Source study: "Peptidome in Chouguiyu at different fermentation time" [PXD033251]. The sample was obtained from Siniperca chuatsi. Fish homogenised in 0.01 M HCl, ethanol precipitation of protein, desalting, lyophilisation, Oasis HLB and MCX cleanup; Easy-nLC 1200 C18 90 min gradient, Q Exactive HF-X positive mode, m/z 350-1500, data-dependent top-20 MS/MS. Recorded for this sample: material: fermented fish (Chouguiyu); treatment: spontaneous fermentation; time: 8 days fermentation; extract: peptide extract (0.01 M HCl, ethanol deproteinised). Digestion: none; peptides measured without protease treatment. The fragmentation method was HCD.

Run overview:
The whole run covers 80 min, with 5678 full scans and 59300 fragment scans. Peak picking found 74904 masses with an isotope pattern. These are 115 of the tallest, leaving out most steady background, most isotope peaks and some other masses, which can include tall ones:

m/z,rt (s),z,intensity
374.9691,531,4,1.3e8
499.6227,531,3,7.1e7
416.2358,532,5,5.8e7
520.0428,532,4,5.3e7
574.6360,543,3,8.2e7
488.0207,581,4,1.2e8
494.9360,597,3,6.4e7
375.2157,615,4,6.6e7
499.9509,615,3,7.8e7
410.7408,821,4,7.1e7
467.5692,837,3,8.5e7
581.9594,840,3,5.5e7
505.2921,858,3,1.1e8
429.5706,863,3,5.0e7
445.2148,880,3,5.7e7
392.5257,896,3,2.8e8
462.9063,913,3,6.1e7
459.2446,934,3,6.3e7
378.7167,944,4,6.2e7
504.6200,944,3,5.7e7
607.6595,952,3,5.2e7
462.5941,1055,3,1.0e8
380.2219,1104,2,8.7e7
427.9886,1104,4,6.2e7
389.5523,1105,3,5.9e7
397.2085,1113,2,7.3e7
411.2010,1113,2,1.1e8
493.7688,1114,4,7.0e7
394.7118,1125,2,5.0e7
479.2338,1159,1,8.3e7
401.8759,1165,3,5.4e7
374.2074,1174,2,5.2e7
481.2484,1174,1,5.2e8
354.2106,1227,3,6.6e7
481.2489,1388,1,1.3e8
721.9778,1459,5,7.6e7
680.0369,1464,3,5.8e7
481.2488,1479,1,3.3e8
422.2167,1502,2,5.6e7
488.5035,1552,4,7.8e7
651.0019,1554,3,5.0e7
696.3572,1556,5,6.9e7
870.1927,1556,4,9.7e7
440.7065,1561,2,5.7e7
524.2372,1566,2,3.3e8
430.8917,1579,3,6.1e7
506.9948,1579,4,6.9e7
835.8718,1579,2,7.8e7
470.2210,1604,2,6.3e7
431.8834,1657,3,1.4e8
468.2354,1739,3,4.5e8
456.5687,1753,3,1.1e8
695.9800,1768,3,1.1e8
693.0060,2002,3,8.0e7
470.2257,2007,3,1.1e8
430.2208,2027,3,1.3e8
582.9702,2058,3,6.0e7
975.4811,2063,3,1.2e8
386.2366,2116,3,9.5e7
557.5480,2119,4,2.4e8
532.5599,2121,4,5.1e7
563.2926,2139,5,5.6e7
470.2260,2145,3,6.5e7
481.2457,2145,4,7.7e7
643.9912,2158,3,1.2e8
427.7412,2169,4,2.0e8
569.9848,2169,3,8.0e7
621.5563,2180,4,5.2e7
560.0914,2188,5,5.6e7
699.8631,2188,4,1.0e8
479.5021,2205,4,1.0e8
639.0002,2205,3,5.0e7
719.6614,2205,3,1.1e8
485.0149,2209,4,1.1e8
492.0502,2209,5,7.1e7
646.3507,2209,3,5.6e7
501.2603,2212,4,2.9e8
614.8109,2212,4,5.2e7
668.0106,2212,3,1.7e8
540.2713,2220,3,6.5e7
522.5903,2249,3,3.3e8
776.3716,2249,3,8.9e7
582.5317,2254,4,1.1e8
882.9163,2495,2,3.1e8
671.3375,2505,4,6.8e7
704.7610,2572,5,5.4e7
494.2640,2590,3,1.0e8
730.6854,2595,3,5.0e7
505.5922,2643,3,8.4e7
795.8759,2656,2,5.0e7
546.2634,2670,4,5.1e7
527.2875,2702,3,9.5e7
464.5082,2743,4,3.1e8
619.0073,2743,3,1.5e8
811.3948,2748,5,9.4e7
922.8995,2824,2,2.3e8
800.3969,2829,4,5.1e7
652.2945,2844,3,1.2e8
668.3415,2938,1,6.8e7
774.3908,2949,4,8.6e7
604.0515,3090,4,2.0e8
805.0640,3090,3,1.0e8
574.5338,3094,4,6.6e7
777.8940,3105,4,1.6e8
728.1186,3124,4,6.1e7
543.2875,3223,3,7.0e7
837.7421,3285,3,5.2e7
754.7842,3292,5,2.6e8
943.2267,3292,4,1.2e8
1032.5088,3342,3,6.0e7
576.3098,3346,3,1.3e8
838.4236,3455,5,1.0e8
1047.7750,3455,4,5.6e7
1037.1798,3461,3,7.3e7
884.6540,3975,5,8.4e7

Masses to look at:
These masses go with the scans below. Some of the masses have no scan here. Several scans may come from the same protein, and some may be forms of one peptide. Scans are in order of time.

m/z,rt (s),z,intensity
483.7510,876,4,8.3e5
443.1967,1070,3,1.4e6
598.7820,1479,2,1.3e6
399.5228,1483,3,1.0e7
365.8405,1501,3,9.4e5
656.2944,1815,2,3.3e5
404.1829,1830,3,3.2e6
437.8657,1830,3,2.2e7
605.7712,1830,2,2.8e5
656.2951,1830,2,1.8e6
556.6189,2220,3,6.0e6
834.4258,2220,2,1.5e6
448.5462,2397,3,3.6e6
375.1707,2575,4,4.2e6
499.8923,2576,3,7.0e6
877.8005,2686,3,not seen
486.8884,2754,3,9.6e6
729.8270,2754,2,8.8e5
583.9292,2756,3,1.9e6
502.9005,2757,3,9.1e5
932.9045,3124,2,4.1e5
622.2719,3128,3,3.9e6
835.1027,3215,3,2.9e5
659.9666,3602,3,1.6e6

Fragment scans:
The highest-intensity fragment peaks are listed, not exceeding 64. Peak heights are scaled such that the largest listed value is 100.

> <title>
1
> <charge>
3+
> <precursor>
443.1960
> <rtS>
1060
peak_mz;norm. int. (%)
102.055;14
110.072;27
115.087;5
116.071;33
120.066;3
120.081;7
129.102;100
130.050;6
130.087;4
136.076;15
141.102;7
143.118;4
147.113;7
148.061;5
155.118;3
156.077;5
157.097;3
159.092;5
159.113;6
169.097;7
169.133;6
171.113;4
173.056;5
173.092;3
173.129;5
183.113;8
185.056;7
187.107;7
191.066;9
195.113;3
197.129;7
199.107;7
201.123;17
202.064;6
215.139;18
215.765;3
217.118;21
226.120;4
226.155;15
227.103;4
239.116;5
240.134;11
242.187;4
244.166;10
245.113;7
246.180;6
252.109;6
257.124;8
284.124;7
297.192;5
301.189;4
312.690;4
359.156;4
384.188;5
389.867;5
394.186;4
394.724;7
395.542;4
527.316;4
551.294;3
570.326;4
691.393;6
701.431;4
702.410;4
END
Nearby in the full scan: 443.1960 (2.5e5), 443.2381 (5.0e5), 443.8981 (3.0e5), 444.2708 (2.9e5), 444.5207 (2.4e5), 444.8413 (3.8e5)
Rank 1: DDM(ox)EKIWHHT
Confidence: likely, 80%
Other contenders: none of these - unlikely, 20%
Source protein: Skeletal muscle alpha-actin (Q6TKP3, Siniperca chuatsi), if the peptide is right
Peak labels:
102.06,y1-18
110.07,imm. H
120.07,y1
159.09,imm. W
239.12,y2-18
257.12,y2
394.19,y3

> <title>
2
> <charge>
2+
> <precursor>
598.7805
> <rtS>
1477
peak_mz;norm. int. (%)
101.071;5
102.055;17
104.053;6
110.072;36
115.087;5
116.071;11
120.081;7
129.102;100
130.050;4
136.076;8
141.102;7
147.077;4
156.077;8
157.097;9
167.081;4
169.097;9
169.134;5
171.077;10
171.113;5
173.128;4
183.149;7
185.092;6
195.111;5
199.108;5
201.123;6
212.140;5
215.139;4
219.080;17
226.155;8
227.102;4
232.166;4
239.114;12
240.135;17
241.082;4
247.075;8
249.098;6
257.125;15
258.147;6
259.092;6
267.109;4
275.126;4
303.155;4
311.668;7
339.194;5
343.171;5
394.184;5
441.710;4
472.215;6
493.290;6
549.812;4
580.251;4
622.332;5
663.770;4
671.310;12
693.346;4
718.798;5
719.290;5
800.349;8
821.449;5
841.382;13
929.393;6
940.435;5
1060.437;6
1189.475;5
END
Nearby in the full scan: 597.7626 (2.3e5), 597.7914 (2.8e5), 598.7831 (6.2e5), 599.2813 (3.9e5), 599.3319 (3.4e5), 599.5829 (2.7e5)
Rank 1: DMEKIWHHT
Confidence: confident, 99%
Other contenders: n/a
Source protein: Skeletal muscle alpha-actin (Q6TKP3, Siniperca chuatsi)
Peak labels:
102.06,y1-18
104.05,imm. M
110.07,imm. H
219.08,a2
239.11,y2-18
247.08,b2
257.13,y2
394.18,y3
693.35,y5
821.45,y6
940.44,b7

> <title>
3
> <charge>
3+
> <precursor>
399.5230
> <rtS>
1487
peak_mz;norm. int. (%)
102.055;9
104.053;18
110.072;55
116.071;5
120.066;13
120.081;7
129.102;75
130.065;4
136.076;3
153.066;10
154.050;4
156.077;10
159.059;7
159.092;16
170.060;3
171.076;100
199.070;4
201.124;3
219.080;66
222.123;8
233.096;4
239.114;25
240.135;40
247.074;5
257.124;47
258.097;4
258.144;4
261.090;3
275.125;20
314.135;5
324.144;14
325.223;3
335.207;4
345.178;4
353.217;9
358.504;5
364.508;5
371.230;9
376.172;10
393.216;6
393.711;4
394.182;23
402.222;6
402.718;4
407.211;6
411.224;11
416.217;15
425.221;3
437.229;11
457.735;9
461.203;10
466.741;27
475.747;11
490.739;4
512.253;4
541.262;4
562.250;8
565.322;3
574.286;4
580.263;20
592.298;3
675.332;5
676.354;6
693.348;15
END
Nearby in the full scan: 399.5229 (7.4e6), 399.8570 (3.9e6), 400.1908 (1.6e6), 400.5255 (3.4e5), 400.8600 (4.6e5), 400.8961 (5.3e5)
Same neutral mass as scan 2, in a different charge state and at about the same time. The peaks in common include that scan's b2, y2, y3 and y5.
Rank 1: DMEKIWHHT
Confidence: confident, 99%
Other contenders: n/a
Source protein: Skeletal muscle alpha-actin (Q6TKP3, Siniperca chuatsi)
Peak labels:
102.06,y1-18
104.05,imm. M
110.07,imm. H
120.07,y1
159.09,imm. W
219.08,a2
233.10,ME-28 internal
239.11,y2-18
240.14,EK-18 internal
247.07,b2
257.12,y2
258.14,EK internal
261.09,ME internal
275.13,HH internal
324.14,WH internal
353.22,EKI-18 internal
371.23,EKI internal
376.17,y3-18
394.18,y3
402.22,y6-18(2+)
411.22,y6(2+)
437.23,IWH internal
461.20,WHH internal
466.74,y7-18(2+)
475.75,y7(2+)
541.26,y8(2+)
562.25,y4-18
565.32,KIWH internal
574.29,IWHH internal
580.26,y4
675.33,y5-18
693.35,y5

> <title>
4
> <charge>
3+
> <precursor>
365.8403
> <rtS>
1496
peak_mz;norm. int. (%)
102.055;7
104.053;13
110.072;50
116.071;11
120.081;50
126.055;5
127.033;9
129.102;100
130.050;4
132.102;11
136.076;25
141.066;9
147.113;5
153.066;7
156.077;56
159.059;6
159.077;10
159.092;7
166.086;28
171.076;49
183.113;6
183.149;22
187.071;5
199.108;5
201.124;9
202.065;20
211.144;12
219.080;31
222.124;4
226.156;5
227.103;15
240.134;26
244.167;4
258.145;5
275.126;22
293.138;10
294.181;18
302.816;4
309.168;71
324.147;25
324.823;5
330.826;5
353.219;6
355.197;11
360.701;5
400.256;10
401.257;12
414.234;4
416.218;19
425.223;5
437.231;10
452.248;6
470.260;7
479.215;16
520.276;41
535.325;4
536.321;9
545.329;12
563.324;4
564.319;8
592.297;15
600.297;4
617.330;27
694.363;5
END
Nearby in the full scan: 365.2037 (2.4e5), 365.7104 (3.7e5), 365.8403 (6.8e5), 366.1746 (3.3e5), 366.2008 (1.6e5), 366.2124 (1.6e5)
Against scan 2, the neutral mass is about 101.05 Da lighter. Shifted by that mass: that scan's y2 to 156.08 (y1 here), y3 to 293.14 (y2 here), y5 to 592.30 (y4 here).
Rank 1: DMEKIWHH
Confidence: confident, 99%
Other contenders: n/a
Source protein: Skeletal muscle alpha-actin (Q6TKP3, Siniperca chuatsi)
Peak labels:
102.06,imm. E
104.05,imm. M
110.07,imm. H
156.08,y1
159.09,imm. W
219.08,a2
275.13,y2-18
293.14,y2
360.70,y5(2+)
416.22,y6-18(2+)
425.22,y6(2+)
437.23,IWH internal
479.22,y3
592.30,y4

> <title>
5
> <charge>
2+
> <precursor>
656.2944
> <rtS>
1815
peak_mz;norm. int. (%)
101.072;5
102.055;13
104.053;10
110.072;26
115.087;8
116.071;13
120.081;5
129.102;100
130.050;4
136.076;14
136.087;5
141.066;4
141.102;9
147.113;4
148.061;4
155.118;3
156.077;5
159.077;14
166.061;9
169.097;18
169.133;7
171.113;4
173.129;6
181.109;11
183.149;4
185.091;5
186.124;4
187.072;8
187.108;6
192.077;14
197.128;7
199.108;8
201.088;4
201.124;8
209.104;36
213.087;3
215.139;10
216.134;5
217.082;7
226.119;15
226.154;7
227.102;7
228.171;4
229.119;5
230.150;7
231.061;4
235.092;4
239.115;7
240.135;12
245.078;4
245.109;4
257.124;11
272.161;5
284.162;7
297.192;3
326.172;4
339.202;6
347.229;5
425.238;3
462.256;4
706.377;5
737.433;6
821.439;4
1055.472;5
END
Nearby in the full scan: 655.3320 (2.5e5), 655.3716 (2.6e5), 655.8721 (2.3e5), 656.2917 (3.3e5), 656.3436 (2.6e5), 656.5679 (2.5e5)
Compared with scan 2, the neutral mass is about 115.03 Da heavier. Shared peaks include that scan's y2 and y6. Moved by the same mass: scan 2's b7 to 1055.47 (b8 here).
Rank 1: DDMEKIWHHT
Confidence: probable, 85%
Other contenders: none of these - unlikely, 15%
Source protein: Skeletal muscle alpha-actin (Q6TKP3, Siniperca chuatsi)
Peak labels:
102.06,y1-18
104.05,imm. M
110.07,imm. H
231.06,b2
239.12,y2-18
257.12,y2
821.44,y6
1055.47,b8

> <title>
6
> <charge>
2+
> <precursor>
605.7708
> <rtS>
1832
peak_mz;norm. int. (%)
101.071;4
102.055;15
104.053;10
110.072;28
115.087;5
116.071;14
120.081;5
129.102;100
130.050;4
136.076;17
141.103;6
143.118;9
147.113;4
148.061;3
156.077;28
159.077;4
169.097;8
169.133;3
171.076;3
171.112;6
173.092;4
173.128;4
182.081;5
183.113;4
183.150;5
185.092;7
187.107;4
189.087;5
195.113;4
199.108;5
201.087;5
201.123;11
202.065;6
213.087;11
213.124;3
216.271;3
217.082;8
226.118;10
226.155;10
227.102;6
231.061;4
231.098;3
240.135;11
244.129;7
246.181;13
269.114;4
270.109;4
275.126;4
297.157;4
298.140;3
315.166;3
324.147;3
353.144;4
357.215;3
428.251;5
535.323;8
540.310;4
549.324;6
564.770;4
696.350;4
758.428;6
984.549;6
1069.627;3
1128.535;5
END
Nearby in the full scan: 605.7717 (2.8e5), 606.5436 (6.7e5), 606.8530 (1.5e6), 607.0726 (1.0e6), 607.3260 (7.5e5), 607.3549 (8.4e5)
Rank 1: DDMEKIWHH
Confidence: likely, 75%
Other contenders: none of these - unlikely, 25%
Source protein: Skeletal muscle alpha-actin (Q6TKP3, Siniperca chuatsi), if the peptide is right
Peak labels:
102.06,imm. E
104.05,imm. M
110.07,imm. H
156.08,y1
231.06,b2
275.13,y2-18

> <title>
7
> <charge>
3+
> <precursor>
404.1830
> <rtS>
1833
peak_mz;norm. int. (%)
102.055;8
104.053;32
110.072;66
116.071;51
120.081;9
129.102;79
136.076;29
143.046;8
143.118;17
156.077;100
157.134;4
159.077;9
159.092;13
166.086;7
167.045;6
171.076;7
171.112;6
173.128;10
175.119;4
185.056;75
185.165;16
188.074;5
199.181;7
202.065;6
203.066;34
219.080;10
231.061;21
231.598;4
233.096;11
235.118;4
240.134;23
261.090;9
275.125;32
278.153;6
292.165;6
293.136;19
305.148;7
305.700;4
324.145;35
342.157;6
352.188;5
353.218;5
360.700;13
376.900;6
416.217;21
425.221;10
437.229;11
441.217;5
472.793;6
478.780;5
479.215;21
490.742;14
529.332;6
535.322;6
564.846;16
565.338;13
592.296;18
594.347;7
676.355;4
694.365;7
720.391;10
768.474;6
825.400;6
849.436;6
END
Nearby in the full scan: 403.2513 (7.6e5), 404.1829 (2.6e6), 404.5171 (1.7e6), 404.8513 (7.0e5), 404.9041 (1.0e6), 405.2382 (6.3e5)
Against scan 5, the neutral mass is about 101.05 Da lighter. The peaks in common include that scan's b2. Shifted by that mass: scan 5's y2 to 156.08 (y1 here), y6 to 720.39 (y5 here).
Rank 1: DDMEKIWHH
Confidence: confident, 99%
Other contenders: n/a
Source protein: Skeletal muscle alpha-actin (Q6TKP3, Siniperca chuatsi)
Peak labels:
102.06,imm. E
104.05,imm. M
110.07,imm. H
156.08,y1
159.09,imm. W
203.07,a2
231.06,b2
275.13,y2-18
293.14,y2
352.19,y5-17(2+)
360.70,y5(2+)
416.22,y6-18(2+)
425.22,y6(2+)
437.23,IWH internal
479.22,y3
490.74,y7(2+)
592.30,y4
720.39,y5
849.44,y6

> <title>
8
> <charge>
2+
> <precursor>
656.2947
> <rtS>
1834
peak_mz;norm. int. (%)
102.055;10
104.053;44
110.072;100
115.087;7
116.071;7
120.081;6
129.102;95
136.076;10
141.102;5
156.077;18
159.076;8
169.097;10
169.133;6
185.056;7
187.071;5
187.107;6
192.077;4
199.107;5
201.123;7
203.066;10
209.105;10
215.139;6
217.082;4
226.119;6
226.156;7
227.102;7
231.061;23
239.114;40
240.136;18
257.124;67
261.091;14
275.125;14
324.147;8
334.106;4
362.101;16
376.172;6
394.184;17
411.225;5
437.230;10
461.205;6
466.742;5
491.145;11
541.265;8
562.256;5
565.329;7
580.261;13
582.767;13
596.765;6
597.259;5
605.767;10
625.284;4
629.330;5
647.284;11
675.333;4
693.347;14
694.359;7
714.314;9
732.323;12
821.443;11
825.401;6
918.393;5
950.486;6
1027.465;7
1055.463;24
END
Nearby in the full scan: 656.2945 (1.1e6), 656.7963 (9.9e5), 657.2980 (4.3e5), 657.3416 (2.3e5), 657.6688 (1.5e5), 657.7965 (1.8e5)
Same precursor as scan 5 and at about the same time. The peaks in common include that scan's b2, b8, y2 and y6.
Rank 1: DDMEKIWHHT
Confidence: confident, 99%
Other contenders: n/a
Source protein: Skeletal muscle alpha-actin (Q6TKP3, Siniperca chuatsi)
Peak labels:
102.06,y1-18
104.05,imm. M
110.07,imm. H
203.07,a2
231.06,b2
239.11,y2-18
257.12,y2
261.09,ME internal
275.13,HH internal
324.15,WH internal
334.11,a3
362.10,b3
376.17,y3-18
394.18,y3
411.23,y6(2+)
437.23,IWH internal
461.21,WHH internal
466.74,y7-18(2+)
491.15,b4
541.27,y8(2+)
562.26,y4-18
565.33,KIWH internal
580.26,y4
596.77,b9(2+)
647.28,precursor-18(2+)
675.33,y5-18
693.35,y5
714.31,b6-18
732.32,b6
821.44,y6
950.49,y7
1027.47,a8
1055.46,b8

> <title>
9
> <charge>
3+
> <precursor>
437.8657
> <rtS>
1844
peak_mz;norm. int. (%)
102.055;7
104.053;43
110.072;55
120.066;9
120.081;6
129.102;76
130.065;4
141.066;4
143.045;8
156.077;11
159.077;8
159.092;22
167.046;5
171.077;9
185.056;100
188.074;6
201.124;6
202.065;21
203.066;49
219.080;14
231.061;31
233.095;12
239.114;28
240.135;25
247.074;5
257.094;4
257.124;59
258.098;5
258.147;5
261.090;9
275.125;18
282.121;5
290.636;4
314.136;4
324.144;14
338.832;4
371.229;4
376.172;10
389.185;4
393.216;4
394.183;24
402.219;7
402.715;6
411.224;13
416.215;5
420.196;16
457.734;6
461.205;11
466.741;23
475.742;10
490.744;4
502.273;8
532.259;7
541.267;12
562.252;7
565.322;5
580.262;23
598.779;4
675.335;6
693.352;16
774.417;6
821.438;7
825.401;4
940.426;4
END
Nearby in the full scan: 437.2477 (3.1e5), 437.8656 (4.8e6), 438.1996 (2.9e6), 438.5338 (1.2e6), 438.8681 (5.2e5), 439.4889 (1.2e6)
The same neutral mass as scan 8, at another charge and at about the same time. Recurring here: that scan's b2, y2, y3, y4, y5, y6, y6(2+) and y8(2+).
Rank 1: DDMEKIWHHT
Confidence: confident, 99%
Other contenders: n/a
Source protein: Skeletal muscle alpha-actin (Q6TKP3, Siniperca chuatsi)
Peak labels:
102.06,y1-18
104.05,imm. M
110.07,imm. H
120.07,y1
159.09,imm. W
203.07,a2
219.08,DM-28 internal
231.06,b2
233.10,ME-28 internal
239.11,y2-18
240.14,EK-18 internal
247.07,DM internal
257.12,y2
258.15,EK internal
261.09,ME internal
275.13,HH internal
290.64,y4(2+)
324.14,WH internal
371.23,EKI internal
376.17,y3-18
389.19,MEK internal
394.18,y3
402.22,y6-18(2+)
402.72,y6-17(2+)
411.22,y6(2+)
461.21,WHH internal
466.74,y7-18(2+)
475.74,y7(2+)
502.27,MEKI internal
532.26,y8-18(2+)
541.27,y8(2+)
562.25,y4-18
565.32,KIWH internal
580.26,y4
598.78,y9(2+)
675.34,y5-18
693.35,y5
821.44,y6

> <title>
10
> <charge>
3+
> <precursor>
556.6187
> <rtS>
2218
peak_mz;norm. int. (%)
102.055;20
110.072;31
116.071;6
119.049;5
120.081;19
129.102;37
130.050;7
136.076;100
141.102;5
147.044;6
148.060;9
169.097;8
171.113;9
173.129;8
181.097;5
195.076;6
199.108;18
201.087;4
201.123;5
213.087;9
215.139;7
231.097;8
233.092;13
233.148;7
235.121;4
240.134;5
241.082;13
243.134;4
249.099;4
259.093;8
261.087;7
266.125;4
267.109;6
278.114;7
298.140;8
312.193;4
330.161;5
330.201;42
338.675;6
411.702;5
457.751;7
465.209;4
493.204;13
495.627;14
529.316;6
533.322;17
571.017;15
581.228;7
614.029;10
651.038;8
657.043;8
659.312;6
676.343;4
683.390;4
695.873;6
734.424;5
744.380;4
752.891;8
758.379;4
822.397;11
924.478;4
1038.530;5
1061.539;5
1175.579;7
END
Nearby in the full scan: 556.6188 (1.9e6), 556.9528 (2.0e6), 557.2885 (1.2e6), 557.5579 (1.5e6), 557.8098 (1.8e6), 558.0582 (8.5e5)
Rank 1: YNELRVAPEEHPTL
Confidence: probable, 90%
Other contenders: n/a
Source protein: Skeletal muscle alpha-actin (Q6TKP3, Siniperca chuatsi)
Peak labels:
102.06,imm. E
110.07,imm. H
136.08,imm. Y
215.14,y2-18
233.15,y2
261.09,b2-17
278.11,b2
298.14,APE internal
312.19,y3-18
330.16,b5-17(2+)
330.20,y3
338.68,b5(2+)
411.70,y7(2+)
465.21,EHPT internal
493.20,PEEH internal
659.31,b5-17
676.34,b5
695.87,y12(2+)
744.38,y13-17(2+)
752.89,y13(2+)
758.38,b6-17
822.40,y7

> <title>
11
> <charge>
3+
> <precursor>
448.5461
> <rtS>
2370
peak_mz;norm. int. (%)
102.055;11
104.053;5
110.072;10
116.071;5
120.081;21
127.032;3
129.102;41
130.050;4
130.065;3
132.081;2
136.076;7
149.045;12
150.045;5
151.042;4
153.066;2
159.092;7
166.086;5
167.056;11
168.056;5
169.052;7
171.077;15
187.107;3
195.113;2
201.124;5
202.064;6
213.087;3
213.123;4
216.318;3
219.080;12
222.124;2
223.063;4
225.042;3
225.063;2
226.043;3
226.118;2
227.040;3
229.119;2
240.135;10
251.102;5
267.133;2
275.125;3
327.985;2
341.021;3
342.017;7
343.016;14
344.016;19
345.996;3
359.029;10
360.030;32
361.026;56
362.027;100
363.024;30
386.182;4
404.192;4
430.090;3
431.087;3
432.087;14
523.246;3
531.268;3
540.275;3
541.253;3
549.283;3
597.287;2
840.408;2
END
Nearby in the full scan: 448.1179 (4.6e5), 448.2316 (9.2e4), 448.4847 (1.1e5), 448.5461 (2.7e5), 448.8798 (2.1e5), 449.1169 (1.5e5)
Against scan 3, the neutral mass is about 147.07 Da heavier. Moved by the same mass, divided by the ion's charge: scan 3's y1 to 267.13 (y2 here), y2 to 404.19 (y3 here), y3 to 541.25 (y4 here), y5 to 840.41 (y6 here), y7(2+) to 549.28 (y8(2+) here).
Rank 1: DMEKIWHHTF
Confidence: probable, 90%
Other contenders: n/a
Source protein: Skeletal muscle alpha-actin (Q6TKP3, Siniperca chuatsi)
Peak labels:
102.06,imm. E
104.05,imm. M
110.07,imm. H
120.08,imm. F
159.09,imm. W
166.09,y1
219.08,a2
267.13,y2
386.18,y3-18
404.19,y3
523.25,y4-18
540.28,y8-18(2+)
541.25,y4
549.28,y8(2+)
840.41,y6

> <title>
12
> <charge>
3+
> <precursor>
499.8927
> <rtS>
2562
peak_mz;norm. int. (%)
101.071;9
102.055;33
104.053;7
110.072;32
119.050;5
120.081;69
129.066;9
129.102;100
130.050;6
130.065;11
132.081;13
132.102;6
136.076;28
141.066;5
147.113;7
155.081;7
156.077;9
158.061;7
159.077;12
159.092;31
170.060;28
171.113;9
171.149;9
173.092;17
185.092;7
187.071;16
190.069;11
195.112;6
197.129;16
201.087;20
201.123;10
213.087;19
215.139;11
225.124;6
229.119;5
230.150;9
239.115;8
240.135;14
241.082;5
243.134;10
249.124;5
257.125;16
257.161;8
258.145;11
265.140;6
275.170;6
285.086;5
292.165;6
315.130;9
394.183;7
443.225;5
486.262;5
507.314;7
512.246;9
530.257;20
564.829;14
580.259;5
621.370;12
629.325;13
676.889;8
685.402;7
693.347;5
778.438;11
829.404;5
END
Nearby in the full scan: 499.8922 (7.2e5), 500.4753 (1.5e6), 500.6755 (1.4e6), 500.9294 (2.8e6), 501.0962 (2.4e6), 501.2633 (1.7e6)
Relative to scan 9, the neutral mass is about 186.08 Da heavier. The peaks in common include scan 9's y2, y3, y4 and y5.
Rank 1: WDDMEKIWHHT
Confidence: probable, 90%
Other contenders: n/a
Source protein: Skeletal muscle alpha-actin (Q6TKP3, Siniperca chuatsi)
Peak labels:
102.06,y1-18
104.05,imm. M
110.07,imm. H
129.07,y2(2+)
159.09,imm. W
239.12,y2-18
257.13,y2
394.18,y3
580.26,y4
693.35,y5
Likely interfering peptide: KQADSVAELGEQIDNLQRVKQK (5+), giving y1 147.11, b2 257.16, y2 275.17, b4 443.23, b5 530.26, b6 629.33, b8 829.40

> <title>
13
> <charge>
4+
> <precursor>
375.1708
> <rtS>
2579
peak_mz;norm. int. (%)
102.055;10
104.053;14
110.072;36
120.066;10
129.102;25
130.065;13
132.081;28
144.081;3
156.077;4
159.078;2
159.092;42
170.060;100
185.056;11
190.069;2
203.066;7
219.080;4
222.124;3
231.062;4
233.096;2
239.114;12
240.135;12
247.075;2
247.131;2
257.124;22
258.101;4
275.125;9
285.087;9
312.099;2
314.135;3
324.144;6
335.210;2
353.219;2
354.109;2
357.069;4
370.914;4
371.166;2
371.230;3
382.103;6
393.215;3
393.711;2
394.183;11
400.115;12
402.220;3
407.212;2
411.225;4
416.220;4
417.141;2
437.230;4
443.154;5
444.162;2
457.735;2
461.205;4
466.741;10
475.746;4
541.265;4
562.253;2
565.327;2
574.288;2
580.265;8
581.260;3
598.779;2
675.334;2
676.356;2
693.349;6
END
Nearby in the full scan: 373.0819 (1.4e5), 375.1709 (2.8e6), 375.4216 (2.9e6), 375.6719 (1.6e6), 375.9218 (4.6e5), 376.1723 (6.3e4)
Same neutral mass as scan 12, at another charge and at about the same time. The peaks in common include that scan's y2, y3, y4 and y5.
Rank 1: WDDMEKIWHHT
Confidence: confident, 99%
Other contenders: n/a
Source protein: Skeletal muscle alpha-actin (Q6TKP3, Siniperca chuatsi)
Peak labels:
102.06,y1-18
104.05,imm. M
110.07,imm. H
120.07,y1
159.09,imm. W
239.11,y2-18
257.12,y2
353.22,EKI-18 internal
370.91,precursor-17(4+)
371.17,precursor-17(4+)+i
371.23,EKI internal
394.18,y3
402.22,y6-18(2+)
411.23,y6(2+)
417.14,b3
437.23,IWH internal
461.21,WHH internal
466.74,y7-18(2+)
475.75,y7(2+)
541.27,y8(2+)
562.25,y4-18
565.33,KIWH internal
574.29,IWHH internal
580.27,y4
598.78,y9(2+)
675.33,y5-18
693.35,y5

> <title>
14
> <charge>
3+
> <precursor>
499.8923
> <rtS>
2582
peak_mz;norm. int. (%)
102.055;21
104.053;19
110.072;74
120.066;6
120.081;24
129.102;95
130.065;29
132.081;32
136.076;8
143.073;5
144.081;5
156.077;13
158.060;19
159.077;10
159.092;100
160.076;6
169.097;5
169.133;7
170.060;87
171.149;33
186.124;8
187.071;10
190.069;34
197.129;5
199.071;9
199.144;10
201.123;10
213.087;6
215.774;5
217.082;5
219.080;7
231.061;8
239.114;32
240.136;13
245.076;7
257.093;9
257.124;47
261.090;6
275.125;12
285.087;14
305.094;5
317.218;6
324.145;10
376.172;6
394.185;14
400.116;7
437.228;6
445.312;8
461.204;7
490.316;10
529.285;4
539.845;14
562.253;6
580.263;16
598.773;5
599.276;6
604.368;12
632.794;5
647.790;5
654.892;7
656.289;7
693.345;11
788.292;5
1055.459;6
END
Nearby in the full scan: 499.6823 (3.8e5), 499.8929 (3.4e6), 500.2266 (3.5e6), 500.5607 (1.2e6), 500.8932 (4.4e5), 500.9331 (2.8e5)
The same neutral mass as scan 13, in a different charge state and at about the same time. The peaks in common include scan 13's y1, y2, y3, y4, y5 and y9(2+).
Rank 1: WDDMEKIWHHT
Confidence: confident, 99%
Other contenders: n/a
Source protein: Skeletal muscle alpha-actin (Q6TKP3, Siniperca chuatsi)
Peak labels:
102.06,y1-18
104.05,imm. M
110.07,imm. H
120.07,y1
159.09,imm. W
239.11,y2-18
257.12,y2
376.17,y3-18
394.19,y3
437.23,IWH internal
461.20,WHH internal
562.25,y4-18
580.26,y4
598.77,y9(2+)
599.28,y9(2+)+i
647.79,y10-17(2+)
656.29,y10(2+)
693.35,y5
788.29,b6-17

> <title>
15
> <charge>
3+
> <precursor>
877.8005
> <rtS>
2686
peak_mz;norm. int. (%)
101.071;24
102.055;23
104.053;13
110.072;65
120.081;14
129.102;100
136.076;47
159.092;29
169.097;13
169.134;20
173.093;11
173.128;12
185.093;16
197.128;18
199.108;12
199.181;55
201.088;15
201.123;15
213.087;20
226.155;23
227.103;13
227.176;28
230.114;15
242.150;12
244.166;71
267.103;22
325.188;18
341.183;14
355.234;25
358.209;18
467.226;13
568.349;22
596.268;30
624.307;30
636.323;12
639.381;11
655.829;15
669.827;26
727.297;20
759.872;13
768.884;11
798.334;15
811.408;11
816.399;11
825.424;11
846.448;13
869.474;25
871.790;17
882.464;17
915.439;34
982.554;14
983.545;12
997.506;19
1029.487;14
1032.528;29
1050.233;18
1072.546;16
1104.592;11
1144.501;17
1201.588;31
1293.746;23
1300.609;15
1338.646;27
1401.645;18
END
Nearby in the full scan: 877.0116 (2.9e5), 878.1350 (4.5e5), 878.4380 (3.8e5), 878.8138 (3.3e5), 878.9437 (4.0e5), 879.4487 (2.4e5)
Rank 1: YNELRVAPEEHPTLLTEAPLNPK
Confidence: confident, 99%
Other contenders: n/a
Source protein: Skeletal muscle alpha-actin (Q6TKP3, Siniperca chuatsi)
Peak labels:
102.06,imm. E
110.07,imm. H
129.10,y1-18
136.08,imm. Y
226.16,y2-18
244.17,y2
325.19,PLN internal
341.18,y3-17
358.21,y3
568.35,y5
639.38,y6
669.83,b11(2+)
759.87,b13-18(2+)
768.88,b13(2+)
825.42,b14(2+)
846.45,b7
869.47,y8
871.79,precursor-18(3+)
982.55,y9
1032.53,b18(2+)
1072.55,b9
1201.59,b10
1293.75,y12
1338.65,b11

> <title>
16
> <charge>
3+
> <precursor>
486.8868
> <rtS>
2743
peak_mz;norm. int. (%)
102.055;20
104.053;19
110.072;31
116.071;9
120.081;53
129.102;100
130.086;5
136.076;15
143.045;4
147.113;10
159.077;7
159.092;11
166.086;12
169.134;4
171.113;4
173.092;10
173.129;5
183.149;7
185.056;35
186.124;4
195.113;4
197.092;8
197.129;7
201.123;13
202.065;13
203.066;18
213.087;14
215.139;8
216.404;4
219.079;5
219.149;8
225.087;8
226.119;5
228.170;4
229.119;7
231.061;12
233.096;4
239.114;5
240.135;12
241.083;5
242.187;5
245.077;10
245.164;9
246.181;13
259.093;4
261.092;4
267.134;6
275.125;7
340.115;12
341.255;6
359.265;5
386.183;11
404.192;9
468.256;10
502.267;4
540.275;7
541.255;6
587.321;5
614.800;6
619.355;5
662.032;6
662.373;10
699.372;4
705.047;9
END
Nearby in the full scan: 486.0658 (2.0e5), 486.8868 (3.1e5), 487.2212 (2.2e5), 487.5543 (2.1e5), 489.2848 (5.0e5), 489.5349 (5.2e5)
Relative to scan 11, this peptide measures about 115.02 Da heavier. Recurring here: scan 11's y1, y2, y3 and y4.
Rank 1: DDMEKIWHHTF
Confidence: confident, 98%
Other contenders: n/a
Source protein: Skeletal muscle alpha-actin (Q6TKP3, Siniperca chuatsi)
Peak labels:
102.06,imm. E
104.05,imm. M
110.07,imm. H
120.08,imm. F
159.09,imm. W
166.09,y1
203.07,a2
231.06,b2
267.13,y2
386.18,y3-18
404.19,y3
502.27,MEKI internal
540.28,y8-18(2+)
541.26,y4
614.80,y9(2+)

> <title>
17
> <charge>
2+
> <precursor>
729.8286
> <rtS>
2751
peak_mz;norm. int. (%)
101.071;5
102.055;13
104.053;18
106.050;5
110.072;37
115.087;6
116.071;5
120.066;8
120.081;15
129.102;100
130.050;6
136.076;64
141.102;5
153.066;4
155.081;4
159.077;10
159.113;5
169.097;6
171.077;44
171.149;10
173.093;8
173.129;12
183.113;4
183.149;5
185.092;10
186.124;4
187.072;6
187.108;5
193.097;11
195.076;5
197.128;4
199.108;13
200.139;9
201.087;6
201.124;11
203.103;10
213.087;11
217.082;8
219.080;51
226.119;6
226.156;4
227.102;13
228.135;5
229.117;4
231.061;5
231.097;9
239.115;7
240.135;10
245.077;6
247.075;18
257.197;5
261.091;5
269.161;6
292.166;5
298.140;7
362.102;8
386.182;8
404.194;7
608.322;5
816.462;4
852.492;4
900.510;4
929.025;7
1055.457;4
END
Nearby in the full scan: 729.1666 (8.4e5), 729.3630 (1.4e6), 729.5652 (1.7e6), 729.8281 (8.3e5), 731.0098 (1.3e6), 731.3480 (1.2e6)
Relative to scan 8, the neutral mass is about 147.07 Da heavier. Recurring here: scan 8's b2, b3 and b8. Moved by the same mass: scan 8's y2 to 404.19 (y3 here).
Rank 1: DDMEKIWHHTF
Confidence: probable, 85%
Other contenders: none of these - unlikely, 15%
Source protein: Skeletal muscle alpha-actin (Q6TKP3, Siniperca chuatsi)
Peak labels:
102.06,imm. E
104.05,imm. M
110.07,imm. H
120.08,imm. F
231.06,b2
362.10,b3
386.18,y3-18
404.19,y3
1055.46,b8

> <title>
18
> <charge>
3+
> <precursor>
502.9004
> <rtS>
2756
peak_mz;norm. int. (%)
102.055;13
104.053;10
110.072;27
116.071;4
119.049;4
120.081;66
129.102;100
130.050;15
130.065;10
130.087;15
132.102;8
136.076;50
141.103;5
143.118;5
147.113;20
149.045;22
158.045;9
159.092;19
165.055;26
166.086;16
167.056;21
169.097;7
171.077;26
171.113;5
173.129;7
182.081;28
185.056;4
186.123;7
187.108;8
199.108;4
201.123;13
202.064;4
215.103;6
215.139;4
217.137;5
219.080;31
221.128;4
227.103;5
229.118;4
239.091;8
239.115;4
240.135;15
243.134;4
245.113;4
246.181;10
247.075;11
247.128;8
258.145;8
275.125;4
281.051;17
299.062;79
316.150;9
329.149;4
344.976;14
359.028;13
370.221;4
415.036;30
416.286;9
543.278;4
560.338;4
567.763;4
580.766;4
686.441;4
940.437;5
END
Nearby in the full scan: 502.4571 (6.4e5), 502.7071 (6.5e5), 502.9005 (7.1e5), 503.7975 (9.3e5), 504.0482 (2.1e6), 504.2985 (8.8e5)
Rank 1: DMEKIWHHTFY
Confidence: likely, 70%
Other contenders: none of these - unlikely, 30%
Source protein: Skeletal muscle alpha-actin (Q6TKP3, Siniperca chuatsi), if the peptide is right
Peak labels:
102.06,imm. E
104.05,imm. M
110.07,imm. H
120.08,imm. F
136.08,imm. Y
159.09,imm. W
182.08,y1
219.08,a2
247.08,b2
275.13,y4-18(2+)
329.15,y2
580.77,b9-18(2+)
940.44,b7

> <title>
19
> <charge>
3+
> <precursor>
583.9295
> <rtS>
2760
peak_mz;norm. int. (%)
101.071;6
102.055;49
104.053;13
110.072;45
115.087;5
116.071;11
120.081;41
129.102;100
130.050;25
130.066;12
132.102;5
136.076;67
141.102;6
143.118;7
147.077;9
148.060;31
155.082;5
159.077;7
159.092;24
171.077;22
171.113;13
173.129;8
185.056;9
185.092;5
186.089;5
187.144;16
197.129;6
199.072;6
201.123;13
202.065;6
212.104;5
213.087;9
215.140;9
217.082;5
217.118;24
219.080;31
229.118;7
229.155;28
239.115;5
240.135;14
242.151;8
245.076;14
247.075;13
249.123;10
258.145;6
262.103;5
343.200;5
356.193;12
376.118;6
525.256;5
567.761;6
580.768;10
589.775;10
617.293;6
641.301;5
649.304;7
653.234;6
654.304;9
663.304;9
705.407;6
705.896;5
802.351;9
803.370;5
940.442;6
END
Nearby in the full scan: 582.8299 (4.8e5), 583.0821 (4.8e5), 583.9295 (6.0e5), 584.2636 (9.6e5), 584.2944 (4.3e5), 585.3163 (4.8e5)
Rank 1: DMEKIWHHTFYNE
Confidence: confident, 99%
Other contenders: n/a
Source protein: Skeletal muscle alpha-actin (Q6TKP3, Siniperca chuatsi)
Peak labels:
102.06,imm. E
104.05,imm. M
110.07,imm. H
120.08,imm. F
130.05,y1-18
136.08,imm. Y
148.06,y1
159.09,imm. W
219.08,a2
239.12,HT internal
240.14,EK-18 internal
245.08,y2-17
247.08,b2
249.12,TF internal
258.15,EK internal
262.10,y2
376.12,b3
580.77,b9-18(2+)
589.78,b9(2+)
617.29,b5
654.30,b10-18(2+)
663.30,b10(2+)
803.37,b6
940.44,b7

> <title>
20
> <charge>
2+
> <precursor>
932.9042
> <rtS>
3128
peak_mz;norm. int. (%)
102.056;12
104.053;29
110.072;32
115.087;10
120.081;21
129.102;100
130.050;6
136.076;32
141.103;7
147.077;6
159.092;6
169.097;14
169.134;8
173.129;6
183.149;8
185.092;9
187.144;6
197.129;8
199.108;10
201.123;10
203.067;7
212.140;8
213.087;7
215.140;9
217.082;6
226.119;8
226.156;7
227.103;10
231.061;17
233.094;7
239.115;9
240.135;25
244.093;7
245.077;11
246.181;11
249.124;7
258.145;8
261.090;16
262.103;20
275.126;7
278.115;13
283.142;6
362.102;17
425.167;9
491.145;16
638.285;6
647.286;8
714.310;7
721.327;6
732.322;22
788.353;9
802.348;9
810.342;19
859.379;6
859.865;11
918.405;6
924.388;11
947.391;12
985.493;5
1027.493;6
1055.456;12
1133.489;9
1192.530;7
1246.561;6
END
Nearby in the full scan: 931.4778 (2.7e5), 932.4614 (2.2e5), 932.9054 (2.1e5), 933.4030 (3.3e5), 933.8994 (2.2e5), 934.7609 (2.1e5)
Against scan 19, the neutral mass is about 115.03 Da heavier. The peaks in common include scan 19's y2. Moved by the same mass: scan 19's b2 to 362.10 (b3 here), b3 to 491.15 (b4 here), b5 to 732.32 (b6 here), b6 to 918.41 (b7 here), b7 to 1055.46 (b8 here).
Rank 1: DDMEKIWHHTFYNE
Confidence: confident, 99%
Other contenders: n/a
Source protein: Skeletal muscle alpha-actin (Q6TKP3, Siniperca chuatsi)
Peak labels:
102.06,imm. E
104.05,imm. M
110.07,imm. H
120.08,imm. F
130.05,y1-18
136.08,imm. Y
159.09,imm. W
203.07,a2
231.06,b2
233.09,ME-28 internal
239.12,HT internal
240.14,EK-18 internal
244.09,y2-18
245.08,y2-17
249.12,TF internal
258.15,EK internal
261.09,ME internal
262.10,y2
275.13,HH internal
278.12,YN internal
362.10,b3
425.17,y3
491.15,b4
638.29,b10-18(2+)
647.29,b10(2+)
714.31,b6-18
732.32,b6
802.35,b12(2+)
810.34,y6
859.38,b13(2+)
918.41,b7
924.39,precursor-17(2+)
947.39,y7
1055.46,b8
1133.49,y8
1192.53,b9
1246.56,y9

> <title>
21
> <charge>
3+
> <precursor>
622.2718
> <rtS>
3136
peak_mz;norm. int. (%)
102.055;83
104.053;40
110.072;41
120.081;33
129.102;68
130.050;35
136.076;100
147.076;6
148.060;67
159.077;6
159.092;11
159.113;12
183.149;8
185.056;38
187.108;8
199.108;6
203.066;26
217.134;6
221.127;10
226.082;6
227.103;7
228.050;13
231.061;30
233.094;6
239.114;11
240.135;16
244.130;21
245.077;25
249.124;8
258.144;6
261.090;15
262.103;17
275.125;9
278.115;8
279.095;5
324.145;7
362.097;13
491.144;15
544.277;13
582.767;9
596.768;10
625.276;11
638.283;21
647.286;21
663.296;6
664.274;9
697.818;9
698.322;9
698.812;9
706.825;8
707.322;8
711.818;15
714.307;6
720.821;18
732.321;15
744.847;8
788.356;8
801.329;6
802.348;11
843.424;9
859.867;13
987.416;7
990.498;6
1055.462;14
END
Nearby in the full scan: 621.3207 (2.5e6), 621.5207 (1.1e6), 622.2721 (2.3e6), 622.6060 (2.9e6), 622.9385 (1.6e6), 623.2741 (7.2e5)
The same neutral mass as scan 20, in a different charge state and at about the same time. Shared peaks include scan 20's b2, b3, b4, b6, b8, b10(2+), b12(2+) and y2.
Rank 1: DDMEKIWHHTFYNE
Confidence: confident, 99%
Other contenders: n/a
Source protein: Skeletal muscle alpha-actin (Q6TKP3, Siniperca chuatsi)
Peak labels:
102.06,imm. E
104.05,imm. M
110.07,imm. H
120.08,imm. F
130.05,y1-18
136.08,imm. Y
148.06,y1
159.09,imm. W
203.07,a2
221.13,TF-28 internal
231.06,b2
233.09,ME-28 internal
239.11,HT internal
240.14,EK-18 internal
245.08,y2-17
249.12,TF internal
258.14,EK internal
261.09,ME internal
262.10,y2
275.13,HH internal
278.12,YN internal
324.15,WH internal
362.10,b3
491.14,b4
596.77,b9(2+)
638.28,b10-18(2+)
647.29,b10(2+)
711.82,b11-18(2+)
714.31,b6-18
720.82,b11(2+)
732.32,b6
802.35,b12(2+)
1055.46,b8

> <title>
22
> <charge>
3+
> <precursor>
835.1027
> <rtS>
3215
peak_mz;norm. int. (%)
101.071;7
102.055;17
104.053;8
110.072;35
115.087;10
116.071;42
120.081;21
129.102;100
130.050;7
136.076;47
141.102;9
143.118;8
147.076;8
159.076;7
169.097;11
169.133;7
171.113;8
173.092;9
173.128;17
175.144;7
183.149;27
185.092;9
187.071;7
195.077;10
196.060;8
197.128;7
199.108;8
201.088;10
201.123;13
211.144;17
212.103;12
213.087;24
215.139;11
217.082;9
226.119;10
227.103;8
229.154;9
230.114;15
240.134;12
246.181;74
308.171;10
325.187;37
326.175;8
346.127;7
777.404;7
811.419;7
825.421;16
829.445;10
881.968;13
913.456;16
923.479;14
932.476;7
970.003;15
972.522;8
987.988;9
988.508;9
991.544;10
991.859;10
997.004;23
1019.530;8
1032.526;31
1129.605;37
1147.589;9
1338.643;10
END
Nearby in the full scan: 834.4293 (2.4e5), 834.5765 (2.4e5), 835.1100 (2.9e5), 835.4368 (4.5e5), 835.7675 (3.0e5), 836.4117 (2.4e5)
Relative to scan 15, the neutral mass is about 128.09 Da lighter. Recurring here: scan 15's b11, b14(2+) and b18(2+). Shifted by that mass: that scan's y2 to 116.07 (y1 here), y3 to 230.11 (y2 here).
Rank 1: YNELRVAPEEHPTLLTEAPLNP
Confidence: probable, 90%
Other contenders: n/a
Source protein: Skeletal muscle alpha-actin (Q6TKP3, Siniperca chuatsi)
Peak labels:
102.06,imm. E
110.07,imm. H
116.07,y1
136.08,imm. Y
212.10,y2-18
213.09,y2-17
230.11,y2
325.19,y3-18
326.18,y3-17
825.42,b14(2+)
881.97,b15(2+)
923.48,b16-18(2+)
932.48,b16(2+)
987.99,b17-18(2+)
997.00,b17(2+)
1032.53,b18(2+)
1338.64,b11

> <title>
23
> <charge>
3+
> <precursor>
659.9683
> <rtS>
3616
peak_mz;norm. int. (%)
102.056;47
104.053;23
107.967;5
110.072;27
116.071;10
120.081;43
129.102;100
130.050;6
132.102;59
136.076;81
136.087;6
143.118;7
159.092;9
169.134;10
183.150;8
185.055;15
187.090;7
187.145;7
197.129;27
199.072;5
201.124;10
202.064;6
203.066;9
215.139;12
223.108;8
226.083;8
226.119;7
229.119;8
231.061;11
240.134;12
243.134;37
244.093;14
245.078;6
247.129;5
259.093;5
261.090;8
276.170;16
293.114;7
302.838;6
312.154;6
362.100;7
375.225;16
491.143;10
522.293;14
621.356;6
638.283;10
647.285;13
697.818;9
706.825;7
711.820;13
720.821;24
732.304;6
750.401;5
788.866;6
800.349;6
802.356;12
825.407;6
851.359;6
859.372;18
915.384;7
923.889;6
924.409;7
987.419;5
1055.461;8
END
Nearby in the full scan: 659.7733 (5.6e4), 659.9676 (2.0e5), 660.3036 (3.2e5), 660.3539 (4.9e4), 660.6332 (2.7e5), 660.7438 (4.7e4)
Against scan 20, the neutral mass is about 113.09 Da heavier. Shared peaks include that scan's b2, b3, b4, b8, b10(2+), b12(2+) and b13(2+).
Rank 1: DDMEKIWHHTFYNEL
Confidence: confident, 99%
Other contenders: n/a
Source protein: Skeletal muscle alpha-actin (Q6TKP3, Siniperca chuatsi)
Peak labels:
102.06,imm. E
104.05,imm. M
110.07,imm. H
120.08,imm. F
132.10,y1
136.08,imm. Y
159.09,imm. W
203.07,a2
226.08,NE-18 internal
231.06,b2
243.13,y2-18
244.09,NE internal
261.09,ME internal
362.10,b3
491.14,b4
638.28,b10-18(2+)
647.29,b10(2+)
711.82,b11-18(2+)
720.82,b11(2+)
802.36,b12(2+)
859.37,b13(2+)
915.38,b14-17(2+)
923.89,b14(2+)
1055.46,b8

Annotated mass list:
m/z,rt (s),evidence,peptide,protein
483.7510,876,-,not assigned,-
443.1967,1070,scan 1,DDM(ox)EKIWHHT (uncertain),"Skeletal muscle alpha-actin (Q6TKP3), if the peptide is right"
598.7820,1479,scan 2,DMEKIWHHT,Skeletal muscle alpha-actin (Q6TKP3)
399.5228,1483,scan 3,DMEKIWHHT,Skeletal muscle alpha-actin (Q6TKP3)
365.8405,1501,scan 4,DMEKIWHH,Skeletal muscle alpha-actin (Q6TKP3)
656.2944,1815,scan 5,DDMEKIWHHT,Skeletal muscle alpha-actin (Q6TKP3)
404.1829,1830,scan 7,DDMEKIWHH,Skeletal muscle alpha-actin (Q6TKP3)
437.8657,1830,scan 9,DDMEKIWHHT,Skeletal muscle alpha-actin (Q6TKP3)
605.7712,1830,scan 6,DDMEKIWHH (uncertain),"Skeletal muscle alpha-actin (Q6TKP3), if the peptide is right"
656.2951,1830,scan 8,DDMEKIWHHT,Skeletal muscle alpha-actin (Q6TKP3)
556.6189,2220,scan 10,YNELRVAPEEHPTL,Skeletal muscle alpha-actin (Q6TKP3)
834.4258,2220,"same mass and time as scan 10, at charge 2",YNELRVAPEEHPTL,Skeletal muscle alpha-actin (Q6TKP3)
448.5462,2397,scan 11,DMEKIWHHTF,Skeletal muscle alpha-actin (Q6TKP3)
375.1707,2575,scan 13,WDDMEKIWHHT,Skeletal muscle alpha-actin (Q6TKP3)
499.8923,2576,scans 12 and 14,WDDMEKIWHHT,Skeletal muscle alpha-actin (Q6TKP3)
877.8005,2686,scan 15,YNELRVAPEEHPTLLTEAPLNPK,Skeletal muscle alpha-actin (Q6TKP3)
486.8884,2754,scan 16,DDMEKIWHHTF,Skeletal muscle alpha-actin (Q6TKP3)
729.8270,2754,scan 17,DDMEKIWHHTF,Skeletal muscle alpha-actin (Q6TKP3)
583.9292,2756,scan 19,DMEKIWHHTFYNE,Skeletal muscle alpha-actin (Q6TKP3)
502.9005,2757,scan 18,DMEKIWHHTFY (uncertain),"Skeletal muscle alpha-actin (Q6TKP3), if the peptide is right"
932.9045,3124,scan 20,DDMEKIWHHTFYNE,Skeletal muscle alpha-actin (Q6TKP3)
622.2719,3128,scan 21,DDMEKIWHHTFYNE,Skeletal muscle alpha-actin (Q6TKP3)
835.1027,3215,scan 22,YNELRVAPEEHPTLLTEAPLNP,Skeletal muscle alpha-actin (Q6TKP3)
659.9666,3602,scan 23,DDMEKIWHHTFYNEL,Skeletal muscle alpha-actin (Q6TKP3)

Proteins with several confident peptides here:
- Scans 2, 3, 4, 5, 7, 8, 9, 10, 11, 12, 13, 14, 15, 16, 17, 19, 20, 21, 22 and 23: 13 peptides of Skeletal muscle alpha-actin (Q6TKP3, Siniperca chuatsi). These scans cover residues 81-115 of its 377 residues. Scans 1, 6 and 18 may belong here too.